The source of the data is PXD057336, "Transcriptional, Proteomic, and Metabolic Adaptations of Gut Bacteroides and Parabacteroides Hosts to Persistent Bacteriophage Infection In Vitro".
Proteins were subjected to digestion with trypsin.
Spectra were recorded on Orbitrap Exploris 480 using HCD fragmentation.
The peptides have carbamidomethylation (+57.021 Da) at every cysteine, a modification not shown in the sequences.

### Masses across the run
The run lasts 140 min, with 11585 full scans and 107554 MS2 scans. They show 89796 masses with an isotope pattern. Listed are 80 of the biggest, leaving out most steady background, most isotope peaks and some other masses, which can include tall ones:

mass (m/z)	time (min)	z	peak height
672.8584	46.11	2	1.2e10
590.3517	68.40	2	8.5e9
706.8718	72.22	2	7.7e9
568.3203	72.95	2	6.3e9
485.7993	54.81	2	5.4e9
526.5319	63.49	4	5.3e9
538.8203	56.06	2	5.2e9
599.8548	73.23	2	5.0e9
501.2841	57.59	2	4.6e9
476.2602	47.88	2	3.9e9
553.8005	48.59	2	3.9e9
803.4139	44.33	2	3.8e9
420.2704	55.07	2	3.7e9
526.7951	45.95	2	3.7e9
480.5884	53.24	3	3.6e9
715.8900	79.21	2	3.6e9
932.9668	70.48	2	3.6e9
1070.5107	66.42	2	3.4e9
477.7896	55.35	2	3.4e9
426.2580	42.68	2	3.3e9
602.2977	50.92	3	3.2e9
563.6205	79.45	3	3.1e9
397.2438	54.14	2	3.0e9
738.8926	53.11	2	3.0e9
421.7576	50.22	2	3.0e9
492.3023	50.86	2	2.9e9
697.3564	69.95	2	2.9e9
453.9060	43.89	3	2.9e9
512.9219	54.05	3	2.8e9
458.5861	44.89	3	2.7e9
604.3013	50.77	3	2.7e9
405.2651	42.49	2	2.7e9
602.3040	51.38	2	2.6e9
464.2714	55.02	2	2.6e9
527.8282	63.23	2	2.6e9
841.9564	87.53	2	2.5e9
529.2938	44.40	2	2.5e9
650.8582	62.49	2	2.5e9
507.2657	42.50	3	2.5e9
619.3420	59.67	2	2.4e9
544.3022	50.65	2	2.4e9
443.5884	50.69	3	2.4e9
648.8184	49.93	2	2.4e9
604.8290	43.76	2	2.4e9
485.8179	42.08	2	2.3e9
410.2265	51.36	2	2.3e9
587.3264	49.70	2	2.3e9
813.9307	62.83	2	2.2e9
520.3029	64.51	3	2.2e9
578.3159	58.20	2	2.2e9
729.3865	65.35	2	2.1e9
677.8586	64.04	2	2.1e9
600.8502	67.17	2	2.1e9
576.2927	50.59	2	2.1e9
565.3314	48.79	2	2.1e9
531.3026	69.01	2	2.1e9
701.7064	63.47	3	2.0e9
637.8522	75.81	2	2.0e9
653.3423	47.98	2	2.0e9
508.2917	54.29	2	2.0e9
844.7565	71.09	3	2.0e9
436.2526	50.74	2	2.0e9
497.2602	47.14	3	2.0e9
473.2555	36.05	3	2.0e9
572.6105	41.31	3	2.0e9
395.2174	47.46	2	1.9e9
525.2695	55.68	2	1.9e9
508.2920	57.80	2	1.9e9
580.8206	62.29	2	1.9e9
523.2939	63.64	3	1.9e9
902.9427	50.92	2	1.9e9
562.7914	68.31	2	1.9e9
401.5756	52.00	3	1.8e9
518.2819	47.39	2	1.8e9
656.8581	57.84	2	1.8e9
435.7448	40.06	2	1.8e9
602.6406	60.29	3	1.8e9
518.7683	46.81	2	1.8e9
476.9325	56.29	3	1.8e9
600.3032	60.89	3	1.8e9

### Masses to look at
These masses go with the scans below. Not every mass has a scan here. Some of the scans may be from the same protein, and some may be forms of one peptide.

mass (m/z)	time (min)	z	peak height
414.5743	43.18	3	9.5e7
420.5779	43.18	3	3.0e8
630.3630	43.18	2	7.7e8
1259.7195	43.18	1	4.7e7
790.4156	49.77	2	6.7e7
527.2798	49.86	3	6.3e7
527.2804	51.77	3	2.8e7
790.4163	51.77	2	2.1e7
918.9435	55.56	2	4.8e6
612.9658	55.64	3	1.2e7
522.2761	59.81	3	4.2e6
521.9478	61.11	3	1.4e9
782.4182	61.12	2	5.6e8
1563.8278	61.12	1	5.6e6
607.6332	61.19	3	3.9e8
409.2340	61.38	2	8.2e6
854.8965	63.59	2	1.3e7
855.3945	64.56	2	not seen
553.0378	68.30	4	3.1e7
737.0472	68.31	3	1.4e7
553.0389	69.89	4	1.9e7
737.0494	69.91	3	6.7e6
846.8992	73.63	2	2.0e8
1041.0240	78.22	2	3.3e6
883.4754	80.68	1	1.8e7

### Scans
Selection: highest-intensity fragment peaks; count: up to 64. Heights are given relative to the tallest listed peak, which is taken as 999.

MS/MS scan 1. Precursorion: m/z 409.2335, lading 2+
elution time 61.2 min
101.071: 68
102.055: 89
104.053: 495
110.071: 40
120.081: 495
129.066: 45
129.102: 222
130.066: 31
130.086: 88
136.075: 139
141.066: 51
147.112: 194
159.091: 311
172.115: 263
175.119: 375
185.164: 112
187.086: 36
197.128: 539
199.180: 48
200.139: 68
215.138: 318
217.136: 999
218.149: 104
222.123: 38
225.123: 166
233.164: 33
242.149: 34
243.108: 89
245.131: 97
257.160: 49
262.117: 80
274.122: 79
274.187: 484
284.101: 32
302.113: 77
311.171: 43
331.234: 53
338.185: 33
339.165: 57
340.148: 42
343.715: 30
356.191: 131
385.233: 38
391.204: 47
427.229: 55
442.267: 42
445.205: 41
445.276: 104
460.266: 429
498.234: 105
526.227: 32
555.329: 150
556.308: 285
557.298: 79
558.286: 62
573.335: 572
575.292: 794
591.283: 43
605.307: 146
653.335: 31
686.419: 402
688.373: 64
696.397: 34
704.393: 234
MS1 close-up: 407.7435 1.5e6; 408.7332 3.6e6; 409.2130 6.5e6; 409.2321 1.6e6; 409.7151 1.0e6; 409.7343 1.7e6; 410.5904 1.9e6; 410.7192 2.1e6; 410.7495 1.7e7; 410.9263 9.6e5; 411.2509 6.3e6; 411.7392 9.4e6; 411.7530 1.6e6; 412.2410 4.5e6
Peak identities:
ion	m/z
y1 +K	147.112
y2 +A	218.149
y3 +I	331.234
y4 +N	445.276
y5 +Q	573.335
y6 +I	686.419
y6^2	343.715
b2 +MI	245.131
y1-H2O	129.102
y1-NH3	130.086
y2-H2O	200.139
y5-NH3	556.308
a2	217.136
internal IQN	356.191
internal QNIA	427.229
imm(Q)	101.071
imm(M)	104.053
Likeliest peptide: MIQNIAK
Match confidence: very high, 99%

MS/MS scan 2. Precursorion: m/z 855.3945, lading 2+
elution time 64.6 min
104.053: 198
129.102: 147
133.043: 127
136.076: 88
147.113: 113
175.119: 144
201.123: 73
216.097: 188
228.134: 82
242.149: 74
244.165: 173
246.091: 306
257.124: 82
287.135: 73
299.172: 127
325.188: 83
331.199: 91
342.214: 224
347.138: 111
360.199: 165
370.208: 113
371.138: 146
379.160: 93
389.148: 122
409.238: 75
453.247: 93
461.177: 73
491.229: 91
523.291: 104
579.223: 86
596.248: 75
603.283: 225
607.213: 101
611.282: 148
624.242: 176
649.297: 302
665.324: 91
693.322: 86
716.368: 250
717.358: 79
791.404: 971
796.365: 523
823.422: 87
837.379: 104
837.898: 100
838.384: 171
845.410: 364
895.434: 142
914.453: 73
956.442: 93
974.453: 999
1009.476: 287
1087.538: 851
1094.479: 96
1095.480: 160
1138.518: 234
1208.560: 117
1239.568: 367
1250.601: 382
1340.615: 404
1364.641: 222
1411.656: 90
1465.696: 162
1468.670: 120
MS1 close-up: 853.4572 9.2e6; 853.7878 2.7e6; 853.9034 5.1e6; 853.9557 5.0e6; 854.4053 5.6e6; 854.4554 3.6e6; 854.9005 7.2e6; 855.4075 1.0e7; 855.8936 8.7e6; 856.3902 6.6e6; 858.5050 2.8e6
Peak identities: nothing assigned
Likeliest peptide: not identified

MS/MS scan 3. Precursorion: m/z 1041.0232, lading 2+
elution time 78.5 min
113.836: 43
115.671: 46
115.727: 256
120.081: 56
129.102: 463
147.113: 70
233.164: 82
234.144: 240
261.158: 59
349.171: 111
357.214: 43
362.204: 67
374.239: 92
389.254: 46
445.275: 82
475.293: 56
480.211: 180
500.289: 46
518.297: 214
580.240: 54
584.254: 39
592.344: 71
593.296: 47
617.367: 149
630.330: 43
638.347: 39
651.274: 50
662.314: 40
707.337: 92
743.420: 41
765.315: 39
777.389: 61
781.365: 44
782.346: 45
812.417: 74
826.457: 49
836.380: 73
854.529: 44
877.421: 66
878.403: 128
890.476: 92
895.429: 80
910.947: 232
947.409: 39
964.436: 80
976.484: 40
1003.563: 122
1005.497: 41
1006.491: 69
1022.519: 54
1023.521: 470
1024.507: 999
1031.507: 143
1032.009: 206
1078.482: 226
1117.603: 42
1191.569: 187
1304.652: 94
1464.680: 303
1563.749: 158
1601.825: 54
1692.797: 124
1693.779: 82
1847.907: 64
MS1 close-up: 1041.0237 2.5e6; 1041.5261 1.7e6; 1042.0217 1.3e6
Peak identities:
ion	m/z
y1 +K	147.113
y2 +S	234.144
y3 +D	349.171
y4 +M	480.211
y5 +I	593.296
y6 +N	707.337
y7 +E	836.380
y8 +Q	964.436
y9 +N	1078.482
y10 +L	1191.569
y11 +L	1304.652
y12 +C	1464.680
y13 +V	1563.749
y14 +E	1692.797
y15^2 +K	910.947
b2 +FL	261.158
b3 +K	389.254
b4 +E	518.297
b5 +V	617.367
b6 +C	777.389
b7 +L	890.476
b8 +L	1003.563
b9 +N	1117.603
b13	1601.825
b15 +MD	1847.907
y1-H2O	129.102
y8-NH3	947.409
b4-H2O	500.289
a2	233.164
parent-H2O^2	1032.009
internal KEV	357.214
imm(F)	120.081
Likeliest peptide: FLKEVCLLNQENIMDSK
Match confidence: very high, 99%

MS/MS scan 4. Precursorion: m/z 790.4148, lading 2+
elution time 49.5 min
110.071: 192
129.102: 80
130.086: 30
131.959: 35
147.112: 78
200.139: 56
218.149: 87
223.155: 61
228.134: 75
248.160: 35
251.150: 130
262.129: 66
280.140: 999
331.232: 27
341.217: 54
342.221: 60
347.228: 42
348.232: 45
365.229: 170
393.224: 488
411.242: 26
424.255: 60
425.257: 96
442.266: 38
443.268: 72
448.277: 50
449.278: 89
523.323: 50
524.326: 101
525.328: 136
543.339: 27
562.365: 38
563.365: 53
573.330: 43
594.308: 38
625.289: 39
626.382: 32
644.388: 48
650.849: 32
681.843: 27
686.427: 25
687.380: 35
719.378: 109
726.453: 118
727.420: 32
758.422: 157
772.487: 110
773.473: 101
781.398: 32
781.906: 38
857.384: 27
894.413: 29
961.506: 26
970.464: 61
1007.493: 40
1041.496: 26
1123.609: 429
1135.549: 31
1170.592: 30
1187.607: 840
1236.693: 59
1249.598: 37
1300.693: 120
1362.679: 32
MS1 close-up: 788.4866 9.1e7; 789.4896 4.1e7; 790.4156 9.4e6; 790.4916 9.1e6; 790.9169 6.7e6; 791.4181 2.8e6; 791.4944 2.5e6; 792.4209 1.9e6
Against scan 1, the neutral mass is about 762.36 Da heavier. Shared peaks include scan 1's y1, y2, y3 and y5. Moved by the same mass: that scan's b2 to 1007.493 (b9 here).
Peak identities:
ion	m/z
y1 +K	147.112
y2 +A	218.149
y3 +I	331.232
y5 +QN	573.330
y8 +QM(ox)I	961.506
y10 +PE	1187.607
y10^2	594.308
y11 +L	1300.693
y11^2	650.849
y12^2 +H	719.378
b3 +AAH	280.140
b4 +L	393.224
b8	894.413
b9 +I	1007.493
b10 +Q	1135.549
b11 +N	1249.598
b12 +I	1362.679
b12^2	681.843
y1-H2O	129.102
y1-NH3	130.086
y2-H2O	200.139
y10-CH4SO	1123.609
y11-CH4SO	1236.693
y12-CH4SO^2	687.380
b3-H2O	262.129
a4	365.229
parent-NH3^2	781.906
internal HL-CO	223.155
internal NI	228.134
internal HL	251.150
imm(H)	110.071
Likeliest peptide: AAHLPEQM(ox)IQNIAK
Match confidence: very high, 99%

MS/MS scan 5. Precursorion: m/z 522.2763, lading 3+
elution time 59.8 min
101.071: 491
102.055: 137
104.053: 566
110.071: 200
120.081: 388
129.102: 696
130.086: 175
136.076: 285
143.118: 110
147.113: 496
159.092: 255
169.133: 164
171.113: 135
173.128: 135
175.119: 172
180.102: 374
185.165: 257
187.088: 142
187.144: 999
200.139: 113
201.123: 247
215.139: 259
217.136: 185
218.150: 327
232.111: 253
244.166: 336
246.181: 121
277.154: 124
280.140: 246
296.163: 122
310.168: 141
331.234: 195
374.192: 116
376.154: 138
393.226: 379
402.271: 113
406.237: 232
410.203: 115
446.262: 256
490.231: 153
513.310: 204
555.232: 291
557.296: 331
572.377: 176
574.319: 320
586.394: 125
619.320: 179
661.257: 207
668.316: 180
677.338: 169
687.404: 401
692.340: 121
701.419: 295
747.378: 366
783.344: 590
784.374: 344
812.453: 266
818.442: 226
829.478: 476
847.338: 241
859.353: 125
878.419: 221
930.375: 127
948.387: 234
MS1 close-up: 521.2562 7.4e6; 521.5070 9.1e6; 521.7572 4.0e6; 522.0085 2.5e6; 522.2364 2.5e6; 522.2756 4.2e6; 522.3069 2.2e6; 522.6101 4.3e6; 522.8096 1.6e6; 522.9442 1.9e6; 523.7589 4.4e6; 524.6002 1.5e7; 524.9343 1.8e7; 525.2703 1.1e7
Against scan 4, the neutral mass is about 15.01 Da lighter. Shared peaks include that scan's b3, b4, y1, y2 and y3.
Peak identities:
ion	m/z
y1 +K	147.113
y2 +A	218.150
y3 +I	331.234
y4 +N(deam)	446.262
y5 +Q	574.319
y6 +I	687.404
y7 +M	818.442
b3 +AAH	280.140
b4 +L	393.226
b6 +PE	619.320
b7 +Q	747.378
b7^2	374.192
b8 +M	878.419
y1-H2O	129.102
y1-NH3	130.086
y2-H2O	200.139
y2-NH3	201.123
y5-NH3	557.296
imm(Q)	101.071
imm(E)	102.055
imm(M)	104.053
imm(H)	110.071
Likeliest peptide: AAHLPEQMIQN(deam)IAK
Match confidence: very high, 99%

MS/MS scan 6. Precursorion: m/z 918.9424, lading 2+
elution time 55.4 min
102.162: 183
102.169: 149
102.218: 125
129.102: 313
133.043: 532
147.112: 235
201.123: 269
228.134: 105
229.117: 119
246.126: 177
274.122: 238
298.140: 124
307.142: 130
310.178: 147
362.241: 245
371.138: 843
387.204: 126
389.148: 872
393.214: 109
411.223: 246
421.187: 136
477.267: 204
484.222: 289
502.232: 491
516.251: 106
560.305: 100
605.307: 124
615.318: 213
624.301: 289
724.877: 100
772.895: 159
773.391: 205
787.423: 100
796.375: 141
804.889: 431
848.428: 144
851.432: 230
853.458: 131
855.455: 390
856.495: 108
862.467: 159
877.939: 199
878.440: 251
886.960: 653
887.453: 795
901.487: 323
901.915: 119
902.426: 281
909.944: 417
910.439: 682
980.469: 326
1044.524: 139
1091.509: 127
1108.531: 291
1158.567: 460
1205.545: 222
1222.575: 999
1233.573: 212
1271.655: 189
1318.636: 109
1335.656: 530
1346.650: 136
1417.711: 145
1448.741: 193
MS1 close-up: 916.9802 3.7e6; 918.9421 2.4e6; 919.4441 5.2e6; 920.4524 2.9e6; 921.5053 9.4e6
Peak identities:
ion	m/z
y1 +K	147.112
y3 +SK	362.241
y4 +D	477.267
y5 +M(ox)	624.301
y7 +NI	851.432
y8 +E	980.469
y9 +Q	1108.531
y10 +N	1222.575
y11 +L	1335.656
y12 +L	1448.741
y12^2	724.877
y13^2 +C	804.889
b2 +EV	229.117
b3 +C	389.148
b4 +L	502.232
b5 +L	615.318
y1-H2O	129.102
y5-CH4SO	560.305
y9-CH4SO	1044.524
y9-NH3	1091.509
y10-CH4SO	1158.567
y10-NH3	1205.545
y11-CH4SO	1271.655
y11-NH3	1318.636
y13-CH4SO^2	772.895
y13-NH3^2	796.375
b3-H2O	371.138
b4-H2O	484.222
a2	201.123
parent-H2O^2	909.944
parent-NH3^2	910.439
internal LN	228.134
internal CL-CO	246.126
internal CL	274.122
internal CLL	387.204
imm(C(cam))	133.043
y13-CH4SO^2+i	773.391
Likeliest peptide: EVCLLNQENIM(ox)DSKK
Match confidence: very high, 99%

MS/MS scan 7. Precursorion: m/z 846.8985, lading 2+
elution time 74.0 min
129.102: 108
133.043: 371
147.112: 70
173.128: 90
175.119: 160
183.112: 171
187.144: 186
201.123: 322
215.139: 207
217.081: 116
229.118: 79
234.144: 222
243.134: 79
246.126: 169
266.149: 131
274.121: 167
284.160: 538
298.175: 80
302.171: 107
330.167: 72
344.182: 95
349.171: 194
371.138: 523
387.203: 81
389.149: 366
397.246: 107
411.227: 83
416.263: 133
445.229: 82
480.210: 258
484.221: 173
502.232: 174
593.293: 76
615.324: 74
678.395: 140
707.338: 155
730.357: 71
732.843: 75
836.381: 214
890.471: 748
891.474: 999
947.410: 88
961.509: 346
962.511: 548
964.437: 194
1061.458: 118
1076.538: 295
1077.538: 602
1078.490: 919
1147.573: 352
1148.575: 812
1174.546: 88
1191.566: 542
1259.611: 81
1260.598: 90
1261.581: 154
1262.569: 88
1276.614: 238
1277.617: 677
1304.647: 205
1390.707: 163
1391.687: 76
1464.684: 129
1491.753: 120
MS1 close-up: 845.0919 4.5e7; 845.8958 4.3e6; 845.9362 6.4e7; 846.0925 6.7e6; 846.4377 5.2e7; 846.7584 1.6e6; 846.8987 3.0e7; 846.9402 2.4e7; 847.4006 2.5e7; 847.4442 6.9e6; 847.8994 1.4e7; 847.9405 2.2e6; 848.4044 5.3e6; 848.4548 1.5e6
Against scan 3, this peptide measures about 388.25 Da lighter. Shared peaks include scan 3's y5, y6, y7, y8, y9, y10, y11 and y12. Shifted by that mass: that scan's b5 to 229.118 (b2 here), b6 to 389.149 (b3 here), b7 to 502.232 (b4 here).
Peak identities:
ion	m/z
y1 +K	147.112
y2 +S	234.144
y3 +D	349.171
y4 +M	480.210
y5 +I	593.293
y6 +N	707.338
y7 +E	836.381
y8 +Q	964.437
y9 +N	1078.490
y10 +L	1191.566
y11 +L	1304.647
y12 +C	1464.684
y12^2	732.843
b2 +EV	229.118
b3 +C	389.149
b4 +L	502.232
y1-H2O	129.102
y8-NH3	947.410
y9-NH3	1061.458
y10-NH3	1174.546
b3-H2O	371.138
b4-H2O	484.221
a2	201.123
internal CLL	387.203
imm(C(cam))	133.043
Likeliest peptide: EVCLLNQENIMDSK
Match confidence: very high, 99%
Further peaks fit a co-eluting peptide: VTTLEADAPDYVLQR (2+), giving y1 175.119, b3 302.171, y3 416.263, y5 678.395, b7 730.357, y7 890.471, y8 961.509, y9 1076.538, y10 1147.573, y11 1276.614

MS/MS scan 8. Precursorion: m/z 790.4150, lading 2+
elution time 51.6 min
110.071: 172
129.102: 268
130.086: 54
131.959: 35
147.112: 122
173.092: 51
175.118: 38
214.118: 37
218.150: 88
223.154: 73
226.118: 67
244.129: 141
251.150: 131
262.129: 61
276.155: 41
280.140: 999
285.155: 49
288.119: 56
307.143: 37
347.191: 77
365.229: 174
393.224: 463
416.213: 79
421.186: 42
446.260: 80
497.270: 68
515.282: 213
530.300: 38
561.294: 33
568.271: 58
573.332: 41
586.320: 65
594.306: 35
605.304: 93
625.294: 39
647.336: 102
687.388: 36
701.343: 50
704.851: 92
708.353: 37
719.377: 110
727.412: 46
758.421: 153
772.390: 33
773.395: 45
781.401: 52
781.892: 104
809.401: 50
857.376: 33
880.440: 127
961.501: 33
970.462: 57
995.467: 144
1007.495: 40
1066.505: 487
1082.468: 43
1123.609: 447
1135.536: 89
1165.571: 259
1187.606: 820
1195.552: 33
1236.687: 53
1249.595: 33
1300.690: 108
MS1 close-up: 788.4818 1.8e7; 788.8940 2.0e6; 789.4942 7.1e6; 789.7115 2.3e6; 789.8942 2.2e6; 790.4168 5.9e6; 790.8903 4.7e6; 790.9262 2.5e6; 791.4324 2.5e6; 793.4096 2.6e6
The same precursor as scan 4, but 2 min later. The peaks in common include that scan's y1, y2, y5, y8, y10, y10^2, y11 and y12^2.
Peak identities:
ion	m/z
y1 +K	147.112
y2 +A	218.150
y5 +QNI	573.332
y8 +QM(ox)I	961.501
y10 +PE	1187.606
y10^2	594.306
y11 +L	1300.690
y12^2 +H	719.377
b3 +AAH	280.140
b4 +L	393.224
b9	1007.495
b11 +QN	1249.595
y1-H2O	129.102
y1-NH3	130.086
y10-CH4SO	1123.609
y11-CH4SO	1236.687
b3-H2O	262.129
b13-H2O^2	708.353
a4	365.229
parent-H2O^2	781.401
internal HL-CO	223.154
internal HL	251.150
imm(H)	110.071
Likeliest peptide: AAHLPEQM(ox)IQNIAK
Match confidence: very high, 99%
Further peaks fit a co-eluting peptide: TADKVADATFDVAEK (2+), giving b2 173.092, y2 276.155, b3 288.119, y3 347.191, b4 416.213, y4 446.260, b5 515.282, b6 586.320, b7 701.343, y7 809.401, y8 880.440, y9 995.467, y10 1066.505, y11 1165.571

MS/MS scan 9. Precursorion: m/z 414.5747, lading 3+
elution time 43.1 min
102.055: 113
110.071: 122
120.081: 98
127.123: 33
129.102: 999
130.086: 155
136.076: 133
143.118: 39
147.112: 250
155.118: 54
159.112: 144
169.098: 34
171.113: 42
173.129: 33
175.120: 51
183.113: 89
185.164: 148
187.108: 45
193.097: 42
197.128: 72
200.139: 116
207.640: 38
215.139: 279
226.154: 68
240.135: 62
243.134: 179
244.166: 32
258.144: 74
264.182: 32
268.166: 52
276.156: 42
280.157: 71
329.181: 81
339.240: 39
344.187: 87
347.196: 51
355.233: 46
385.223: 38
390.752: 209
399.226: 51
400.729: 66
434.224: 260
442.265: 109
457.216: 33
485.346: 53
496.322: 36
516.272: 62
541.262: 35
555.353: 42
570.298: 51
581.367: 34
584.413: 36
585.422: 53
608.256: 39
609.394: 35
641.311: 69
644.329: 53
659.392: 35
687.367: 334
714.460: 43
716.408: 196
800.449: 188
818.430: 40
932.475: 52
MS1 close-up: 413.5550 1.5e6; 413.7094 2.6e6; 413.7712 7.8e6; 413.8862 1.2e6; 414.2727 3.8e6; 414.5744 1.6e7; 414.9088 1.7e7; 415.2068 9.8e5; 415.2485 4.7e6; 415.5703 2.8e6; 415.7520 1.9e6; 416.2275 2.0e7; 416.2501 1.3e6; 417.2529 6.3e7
Peak identities:
ion	m/z
y1 +K	147.112
y2 +E	276.156
y3 +A	347.196
y4 +S	434.224
y7 +AT(-h2o)V	687.367
y7^2	344.187
y8 +I	800.449
y8^2	400.729
b2 +AK	200.139
b3 +E	329.181
b4 +I	442.265
b5 +I	555.353
y1-H2O	129.102
y1-NH3	130.086
y2-H2O	258.144
b2-NH3	183.113
internal IAT(-h2o)	268.166
imm(E)	102.055
Likeliest peptide: AKEIIAT(-h2o)VSAEK
Match confidence: high, 85%

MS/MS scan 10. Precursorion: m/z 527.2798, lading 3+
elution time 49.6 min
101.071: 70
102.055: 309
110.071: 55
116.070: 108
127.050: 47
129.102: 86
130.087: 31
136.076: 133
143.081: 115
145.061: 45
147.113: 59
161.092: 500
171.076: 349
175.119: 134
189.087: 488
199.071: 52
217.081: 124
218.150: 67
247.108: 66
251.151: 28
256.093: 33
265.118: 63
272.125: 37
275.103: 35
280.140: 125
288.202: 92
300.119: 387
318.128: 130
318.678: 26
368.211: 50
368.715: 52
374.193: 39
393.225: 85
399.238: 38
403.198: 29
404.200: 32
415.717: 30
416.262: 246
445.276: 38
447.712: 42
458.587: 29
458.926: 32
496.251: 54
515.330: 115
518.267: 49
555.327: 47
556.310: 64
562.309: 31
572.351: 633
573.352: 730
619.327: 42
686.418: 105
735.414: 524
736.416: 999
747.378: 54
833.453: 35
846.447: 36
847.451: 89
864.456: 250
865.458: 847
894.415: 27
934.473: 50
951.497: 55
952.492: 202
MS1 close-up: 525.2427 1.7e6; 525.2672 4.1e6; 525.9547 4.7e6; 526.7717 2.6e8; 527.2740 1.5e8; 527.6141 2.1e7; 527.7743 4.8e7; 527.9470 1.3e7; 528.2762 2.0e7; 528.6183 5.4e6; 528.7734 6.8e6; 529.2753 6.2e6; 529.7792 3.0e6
Same neutral mass as scan 8, at another charge, but 2 min earlier. Shared peaks include that scan's b3, b4, y1 and y2.
Peak identities:
ion	m/z
y1 +K	147.113
y2 +A	218.150
y4 +NI	445.276
y6 +IQ	686.418
y7 +M(ox)	833.453
b2 +AA	143.081
b3 +H	280.140
b4 +L	393.225
b7 +PEQ	747.378
b7^2	374.193
b8 +M(ox)	894.415
b8^2	447.712
y1-H2O	129.102
y1-NH3	130.087
y5-NH3	556.310
imm(Q)	101.071
imm(E)	102.055
imm(H)	110.071
Likeliest peptide: AAHLPEQM(ox)IQNIAK
Match confidence: high, 90%
Further peaks fit a co-eluting peptide: TSEYGVQLR (2+), giving y1 175.119, b2 189.087, y2 288.202, b3 318.128, y3 416.262, y4 515.330, y5 572.351, y6 735.414, y7 864.456

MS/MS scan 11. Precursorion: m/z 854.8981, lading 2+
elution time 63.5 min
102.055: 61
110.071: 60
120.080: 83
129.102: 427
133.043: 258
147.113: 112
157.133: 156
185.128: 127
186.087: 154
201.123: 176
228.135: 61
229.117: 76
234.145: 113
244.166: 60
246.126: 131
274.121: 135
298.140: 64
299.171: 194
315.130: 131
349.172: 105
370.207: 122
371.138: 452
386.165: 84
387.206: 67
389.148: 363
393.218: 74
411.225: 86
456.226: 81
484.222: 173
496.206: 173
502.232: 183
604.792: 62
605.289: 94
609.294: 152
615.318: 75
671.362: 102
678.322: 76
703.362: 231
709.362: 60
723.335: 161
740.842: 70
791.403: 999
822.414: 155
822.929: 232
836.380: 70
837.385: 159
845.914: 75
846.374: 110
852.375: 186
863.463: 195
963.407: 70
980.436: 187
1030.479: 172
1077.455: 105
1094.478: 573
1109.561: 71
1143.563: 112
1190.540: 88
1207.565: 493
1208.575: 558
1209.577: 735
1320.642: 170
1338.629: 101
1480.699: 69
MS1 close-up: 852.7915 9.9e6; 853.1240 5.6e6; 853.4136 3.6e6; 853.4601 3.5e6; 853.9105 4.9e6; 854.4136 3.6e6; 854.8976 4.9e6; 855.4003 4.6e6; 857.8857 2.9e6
Relative to scan 7, this peptide measures about 16.00 Da heavier. The peaks in common include that scan's b2, b3, b4, y1, y2 and y3. Shifted by that mass: scan 7's y4 to 496.206, y5 to 609.294, y6 to 723.335, y7 to 852.375, y8 to 980.436.
Peak identities:
ion	m/z
y1 +K	147.113
y2 +S	234.145
y3 +D	349.172
y4 +M(ox)	496.206
y5 +I	609.294
y6 +N	723.335
y7 +E	852.375
y8 +Q	980.436
y9 +N	1094.478
y10 +L	1207.565
y11 +L	1320.642
y12^2 +C	740.842
b2 +EV	229.117
b3 +C	389.148
b4 +L	502.232
b5 +L	615.318
y1-H2O	129.102
y8-NH3	963.407
y9-CH4SO	1030.479
y9-NH3	1077.455
y10-CH4SO	1143.563
y10-NH3	1190.540
b3-H2O	371.138
b4-H2O	484.222
a1	102.055
a2	201.123
internal CLL	387.206
imm(C(cam))	133.043
y10+i	1208.575
y10+2i	1209.577
Likeliest peptide: EVCLLNQENIM(ox)DSK
Match confidence: very high, 99%

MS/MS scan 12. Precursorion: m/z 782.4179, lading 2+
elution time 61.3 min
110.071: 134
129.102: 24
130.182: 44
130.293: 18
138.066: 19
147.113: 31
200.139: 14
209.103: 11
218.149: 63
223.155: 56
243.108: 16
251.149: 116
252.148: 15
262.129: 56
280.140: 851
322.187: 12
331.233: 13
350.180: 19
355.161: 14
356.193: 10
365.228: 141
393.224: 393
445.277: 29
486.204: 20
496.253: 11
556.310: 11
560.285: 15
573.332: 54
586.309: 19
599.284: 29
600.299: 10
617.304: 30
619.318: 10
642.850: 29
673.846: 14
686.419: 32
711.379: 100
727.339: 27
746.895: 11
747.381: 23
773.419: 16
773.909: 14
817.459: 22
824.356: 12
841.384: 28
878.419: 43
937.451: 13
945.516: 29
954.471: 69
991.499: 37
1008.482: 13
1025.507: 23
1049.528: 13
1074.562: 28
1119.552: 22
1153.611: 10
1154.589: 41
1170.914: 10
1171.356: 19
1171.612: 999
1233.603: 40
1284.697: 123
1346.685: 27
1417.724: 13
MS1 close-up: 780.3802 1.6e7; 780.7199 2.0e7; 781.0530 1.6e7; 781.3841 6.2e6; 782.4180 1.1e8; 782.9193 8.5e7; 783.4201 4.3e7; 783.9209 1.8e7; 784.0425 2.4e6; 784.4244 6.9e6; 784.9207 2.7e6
Against scan 5, the neutral mass is about 0.99 Da lighter. Recurring here: that scan's b3, b4, b6, b7, b8, y1, y2 and y3. Shifted by that mass: scan 5's y4 to 445.277, y5 to 573.332, y6 to 686.419, y7 to 817.459.
Peak identities:
ion	m/z
y1 +K	147.113
y2 +A	218.149
y3 +I	331.233
y4 +N	445.277
y5 +Q	573.332
y6 +I	686.419
y7 +M	817.459
y8 +Q	945.516
y9 +E	1074.562
y10 +P	1171.612
y10^2	586.309
y11 +L	1284.697
y11^2	642.850
y12^2 +H	711.379
y13^2 +A	746.895
b3 +AAH	280.140
b4 +L	393.224
b6 +PE	619.318
b7 +Q	747.381
b8 +M	878.419
b9 +I	991.499
b9^2	496.253
b10 +Q	1119.552
b10^2	560.285
b11 +N	1233.603
b11^2	617.304
b12 +I	1346.685
b12^2	673.846
b13 +A	1417.724
y1-H2O	129.102
y2-H2O	200.139
y5-NH3	556.310
y10-H2O	1153.611
y10-NH3	1154.589
b3-H2O	262.129
a3	252.148
a4	365.228
parent-H2O^2	773.419
parent-NH3^2	773.909
internal AH	209.103
internal HL-CO	223.155
internal QN	243.108
internal HL	251.149
internal AHL	322.187
internal PEQ	355.161
internal IQN	356.193
internal PEQM	486.204
internal PEQMI	599.284
internal PEQMIQ	727.339
imm(H)	110.071
Likeliest peptide: AAHLPEQMIQNIAK
Match confidence: very high, 99%

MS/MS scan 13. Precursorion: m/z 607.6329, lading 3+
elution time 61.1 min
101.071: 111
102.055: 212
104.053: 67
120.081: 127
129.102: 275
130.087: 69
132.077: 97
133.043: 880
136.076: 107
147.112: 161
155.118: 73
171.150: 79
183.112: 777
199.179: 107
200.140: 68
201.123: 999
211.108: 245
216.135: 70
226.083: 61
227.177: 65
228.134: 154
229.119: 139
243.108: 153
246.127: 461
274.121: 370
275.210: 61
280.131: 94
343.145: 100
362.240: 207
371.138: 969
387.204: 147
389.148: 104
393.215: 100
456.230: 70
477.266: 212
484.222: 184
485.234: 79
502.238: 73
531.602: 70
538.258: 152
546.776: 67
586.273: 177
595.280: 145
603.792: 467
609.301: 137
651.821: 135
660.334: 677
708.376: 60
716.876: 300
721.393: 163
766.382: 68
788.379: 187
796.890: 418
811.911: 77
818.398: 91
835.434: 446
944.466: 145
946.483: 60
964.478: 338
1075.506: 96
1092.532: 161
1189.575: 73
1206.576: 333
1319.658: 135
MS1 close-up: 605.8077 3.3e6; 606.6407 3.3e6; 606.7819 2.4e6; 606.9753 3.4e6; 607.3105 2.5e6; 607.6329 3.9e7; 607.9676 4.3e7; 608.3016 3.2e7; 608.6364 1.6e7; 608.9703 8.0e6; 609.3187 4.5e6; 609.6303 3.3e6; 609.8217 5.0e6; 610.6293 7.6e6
Relative to scan 6, this peptide measures about 15.99 Da lighter. Shared peaks include scan 6's b2, b3, b4, y1, y3 and y4. Shifted by that mass: scan 6's y7 to 835.434, y8 to 964.478, y9 to 1092.532, y10 to 1206.576, y11 to 1319.658.
Peak identities:
ion	m/z
y1 +K	147.112
y2 +K	275.210
y3 +S	362.240
y4 +D	477.266
y6 +IM	721.393
y7 +N	835.434
y8 +E	964.478
y9 +Q	1092.532
y9^2	546.776
y10 +N	1206.576
y10^2	603.792
y11 +L	1319.658
y11^2	660.334
y12^2 +L	716.876
y13^2 +C	796.890
b2 +EV	229.119
b3 +C	389.148
b4 +L	502.238
y1-H2O	129.102
y1-NH3	130.087
y7-NH3	818.398
y9-NH3	1075.506
y9-NH3^2	538.258
y10-NH3^2	595.280
y11-NH3^2	651.821
y13-NH3^2	788.379
b2-H2O	211.108
b3-H2O	371.138
b4-H2O	484.222
a1	102.055
a2	201.123
internal LL-CO	199.179
internal LN-CO	200.140
internal SK	216.135
internal LL	227.177
internal LN	228.134
internal NQ	243.108
internal CL-CO	246.127
internal CL	274.121
internal CLL	387.204
internal LNQE	485.234
imm(Q)	101.071
imm(M)	104.053
imm(C(cam))	133.043
Likeliest peptide: EVCLLNQENIMDSKK
Match confidence: very high, 99%

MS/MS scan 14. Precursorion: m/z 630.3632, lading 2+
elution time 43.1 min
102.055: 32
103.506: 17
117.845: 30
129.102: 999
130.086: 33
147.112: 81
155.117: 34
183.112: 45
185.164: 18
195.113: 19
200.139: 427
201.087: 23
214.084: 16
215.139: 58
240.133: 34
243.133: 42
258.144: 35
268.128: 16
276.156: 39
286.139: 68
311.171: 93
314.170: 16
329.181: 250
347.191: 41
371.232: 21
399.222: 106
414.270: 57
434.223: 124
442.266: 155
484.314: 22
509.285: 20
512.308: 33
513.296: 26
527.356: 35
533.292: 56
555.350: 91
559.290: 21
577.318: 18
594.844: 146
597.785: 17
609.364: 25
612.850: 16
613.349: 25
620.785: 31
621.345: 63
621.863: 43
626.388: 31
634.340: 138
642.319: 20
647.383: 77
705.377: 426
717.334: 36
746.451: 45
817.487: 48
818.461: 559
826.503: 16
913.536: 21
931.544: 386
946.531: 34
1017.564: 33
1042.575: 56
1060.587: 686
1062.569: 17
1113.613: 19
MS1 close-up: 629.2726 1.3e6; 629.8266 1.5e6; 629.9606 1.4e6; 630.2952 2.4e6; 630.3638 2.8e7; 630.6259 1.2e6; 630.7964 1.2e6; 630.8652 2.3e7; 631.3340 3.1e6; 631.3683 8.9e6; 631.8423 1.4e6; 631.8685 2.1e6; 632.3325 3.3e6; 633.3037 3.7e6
Compared with scan 9, this peptide measures about 18.01 Da heavier. The peaks in common include that scan's b2, b3, b4, b5, y1, y2, y3 and y4. Moved by the same mass: scan 9's y7 to 705.377, y8 to 818.461.
Peak identities:
ion	m/z
y1 +K	147.112
y2 +E	276.156
y3 +A	347.191
y4 +S	434.223
y5 +V	533.292
y6 +T	634.340
y7 +A	705.377
y8 +I	818.461
y9 +I	931.544
y10 +E	1060.587
y11^2 +K	594.844
b2 +AK	200.139
b3 +E	329.181
b4 +I	442.266
b5 +I	555.350
b6 +A	626.388
b8 +TV	826.503
b9 +S	913.536
b11 +AE	1113.613
y1-H2O	129.102
y1-NH3	130.086
y2-H2O	258.144
y10-H2O	1042.575
b2-NH3	183.112
b3-H2O	311.171
b6-NH3	609.364
a4	414.270
a5	527.356
internal AE	201.087
internal KEII	484.314
imm(E)	102.055
Likeliest peptide: AKEIIATVSAEK
Match confidence: very high, 99%
Further peaks fit a co-eluting peptide: ELAEAVGSTVKR (2+), giving b2 243.133, b3 314.170, y6 647.383, y7 746.451, y8 817.487, y9 946.531, y10 1017.564

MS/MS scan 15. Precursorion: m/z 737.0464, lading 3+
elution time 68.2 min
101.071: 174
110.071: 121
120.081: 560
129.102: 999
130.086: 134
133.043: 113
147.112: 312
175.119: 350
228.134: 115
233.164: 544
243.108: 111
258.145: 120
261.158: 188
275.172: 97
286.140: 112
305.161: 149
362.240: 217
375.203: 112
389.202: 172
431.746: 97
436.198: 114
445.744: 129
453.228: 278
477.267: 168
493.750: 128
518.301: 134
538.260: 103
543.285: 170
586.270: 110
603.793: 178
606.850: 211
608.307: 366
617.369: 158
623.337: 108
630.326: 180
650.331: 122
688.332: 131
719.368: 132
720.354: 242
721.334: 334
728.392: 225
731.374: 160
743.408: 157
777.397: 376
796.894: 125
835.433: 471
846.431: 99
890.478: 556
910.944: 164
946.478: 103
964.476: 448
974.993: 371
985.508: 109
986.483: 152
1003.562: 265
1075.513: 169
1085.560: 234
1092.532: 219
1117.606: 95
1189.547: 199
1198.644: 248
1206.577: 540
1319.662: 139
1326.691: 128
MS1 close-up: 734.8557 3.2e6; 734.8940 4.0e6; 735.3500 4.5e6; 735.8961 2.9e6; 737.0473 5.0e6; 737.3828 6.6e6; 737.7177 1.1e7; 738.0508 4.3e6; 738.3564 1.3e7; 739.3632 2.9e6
Compared with scan 3, the neutral mass is about 128.09 Da heavier. Shared peaks include that scan's b2, b4, b5, b6, b7, b8, b9 and y1. Moved by the same mass: scan 3's y2 to 362.240 (y3 here), y3 to 477.267 (y4 here), y4 to 608.307 (y5 here), y6 to 835.433 (y7 here), y7 to 964.476 (y8 here).
Peak identities:
ion	m/z
y1 +K	147.112
y3 +SK	362.240
y4 +D	477.267
y5 +M	608.307
y7 +NI	835.433
y8 +E	964.476
y9 +Q	1092.532
y10 +N	1206.577
y10^2	603.793
y11 +L	1319.662
y13^2 +CL	796.894
y14^2 +V	846.431
y15^2 +E	910.944
y16^2 +K	974.993
y16^3	650.331
b2 +FL	261.158
b4 +KE	518.301
b5 +V	617.369
b6 +C	777.397
b6^2	389.202
b7 +L	890.478
b7^2	445.744
b8 +L	1003.562
b9 +N	1117.606
b10^2 +Q	623.337
y1-H2O	129.102
y1-NH3	130.086
y9-NH3	1075.513
y9-NH3^2	538.260
y10-NH3	1189.547
a2	233.164
parent-NH3^3	731.374
internal LN	228.134
internal NQ	243.108
internal KE	258.145
imm(Q)	101.071
imm(F)	120.081
imm(C(cam))	133.043
Likeliest peptide: FLKEVCLLNQENIMDSKK
Match confidence: very high, 99%

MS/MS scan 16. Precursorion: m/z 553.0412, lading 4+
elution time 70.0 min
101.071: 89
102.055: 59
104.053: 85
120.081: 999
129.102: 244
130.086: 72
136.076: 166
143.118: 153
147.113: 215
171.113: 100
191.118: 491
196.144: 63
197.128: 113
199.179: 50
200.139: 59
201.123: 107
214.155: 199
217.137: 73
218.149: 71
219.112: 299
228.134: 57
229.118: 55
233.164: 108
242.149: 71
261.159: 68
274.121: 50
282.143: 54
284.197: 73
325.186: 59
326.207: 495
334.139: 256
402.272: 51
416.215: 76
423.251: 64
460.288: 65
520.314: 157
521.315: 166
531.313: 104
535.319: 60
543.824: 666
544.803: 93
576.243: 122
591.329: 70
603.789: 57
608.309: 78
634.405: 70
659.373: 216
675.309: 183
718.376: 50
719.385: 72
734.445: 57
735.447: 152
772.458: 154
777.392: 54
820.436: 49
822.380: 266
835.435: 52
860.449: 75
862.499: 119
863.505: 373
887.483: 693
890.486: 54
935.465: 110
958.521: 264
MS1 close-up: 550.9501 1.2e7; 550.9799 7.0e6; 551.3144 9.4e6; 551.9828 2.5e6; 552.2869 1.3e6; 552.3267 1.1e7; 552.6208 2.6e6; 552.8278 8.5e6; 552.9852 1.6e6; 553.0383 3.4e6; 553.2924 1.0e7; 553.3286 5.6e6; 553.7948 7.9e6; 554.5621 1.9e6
Same neutral mass as scan 15, in a different charge state, but 2 min later. The peaks in common include that scan's b2, b6, b7, y1, y5, y7 and y10^2.
Peak identities:
ion	m/z
y1 +K	147.113
y5	608.309
y7 +NI	835.435
y10^2 +NQE	603.789
b2 +FL	261.159
b6	777.392
b7 +L	890.486
y1-H2O	129.102
y1-NH3	130.086
a2	233.164
imm(Q)	101.071
imm(E)	102.055
imm(M)	104.053
imm(F)	120.081
Likeliest peptide: FLKEVCLLNQENIMDSKK
Match confidence: high, 90%
Further peaks fit a co-eluting peptide: FADLQEALAK (2+), giving y2 218.149, b2 219.112, b3 334.139, y4 402.272, y5 531.313, y6 659.373, y7 772.458, y8 887.483, y9 958.521

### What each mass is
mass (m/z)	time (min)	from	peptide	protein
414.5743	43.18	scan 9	AKEIIAT(-h2o)VSAEK	tsf
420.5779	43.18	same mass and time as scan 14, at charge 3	AKEIIATVSAEK	tsf
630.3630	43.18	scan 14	AKEIIATVSAEK	tsf
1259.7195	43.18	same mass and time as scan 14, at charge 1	AKEIIATVSAEK	tsf
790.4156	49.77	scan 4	AAHLPEQM(ox)IQNIAK	tsf
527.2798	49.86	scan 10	AAHLPEQM(ox)IQNIAK	tsf
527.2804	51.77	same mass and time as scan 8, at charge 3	AAHLPEQM(ox)IQNIAK	tsf
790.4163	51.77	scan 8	AAHLPEQM(ox)IQNIAK	tsf
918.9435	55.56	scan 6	EVCLLNQENIM(ox)DSKK	tsf
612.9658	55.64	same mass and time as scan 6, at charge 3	EVCLLNQENIM(ox)DSKK	tsf
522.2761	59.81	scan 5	AAHLPEQMIQN(deam)IAK	tsf
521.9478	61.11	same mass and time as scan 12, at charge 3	AAHLPEQMIQNIAK	tsf
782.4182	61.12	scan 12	AAHLPEQMIQNIAK	tsf
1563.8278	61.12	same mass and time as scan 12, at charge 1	AAHLPEQMIQNIAK	tsf
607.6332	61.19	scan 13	EVCLLNQENIMDSKK	tsf
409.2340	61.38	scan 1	MIQNIAK	tsf
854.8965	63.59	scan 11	EVCLLNQENIM(ox)DSK	tsf
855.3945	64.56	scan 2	unknown	-
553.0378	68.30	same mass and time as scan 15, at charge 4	FLKEVCLLNQENIMDSKK	tsf
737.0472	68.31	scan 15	FLKEVCLLNQENIMDSKK	tsf
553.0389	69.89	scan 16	FLKEVCLLNQENIMDSKK	tsf
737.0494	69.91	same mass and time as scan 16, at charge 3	FLKEVCLLNQENIMDSKK	tsf
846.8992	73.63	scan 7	EVCLLNQENIMDSK	tsf
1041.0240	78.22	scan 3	FLKEVCLLNQENIMDSK	tsf
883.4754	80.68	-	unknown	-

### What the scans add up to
- Scans 1, 3, 4, 5, 6, 7, 8, 9, 10, 11, 12, 13, 14, 15 and 16: 7 peptides of Elongation factor Ts (tsf, A0A3E4I2N3, Bacteroides intestinalis). These scans cover residues 256-281 and 287-304 of its 330 residues.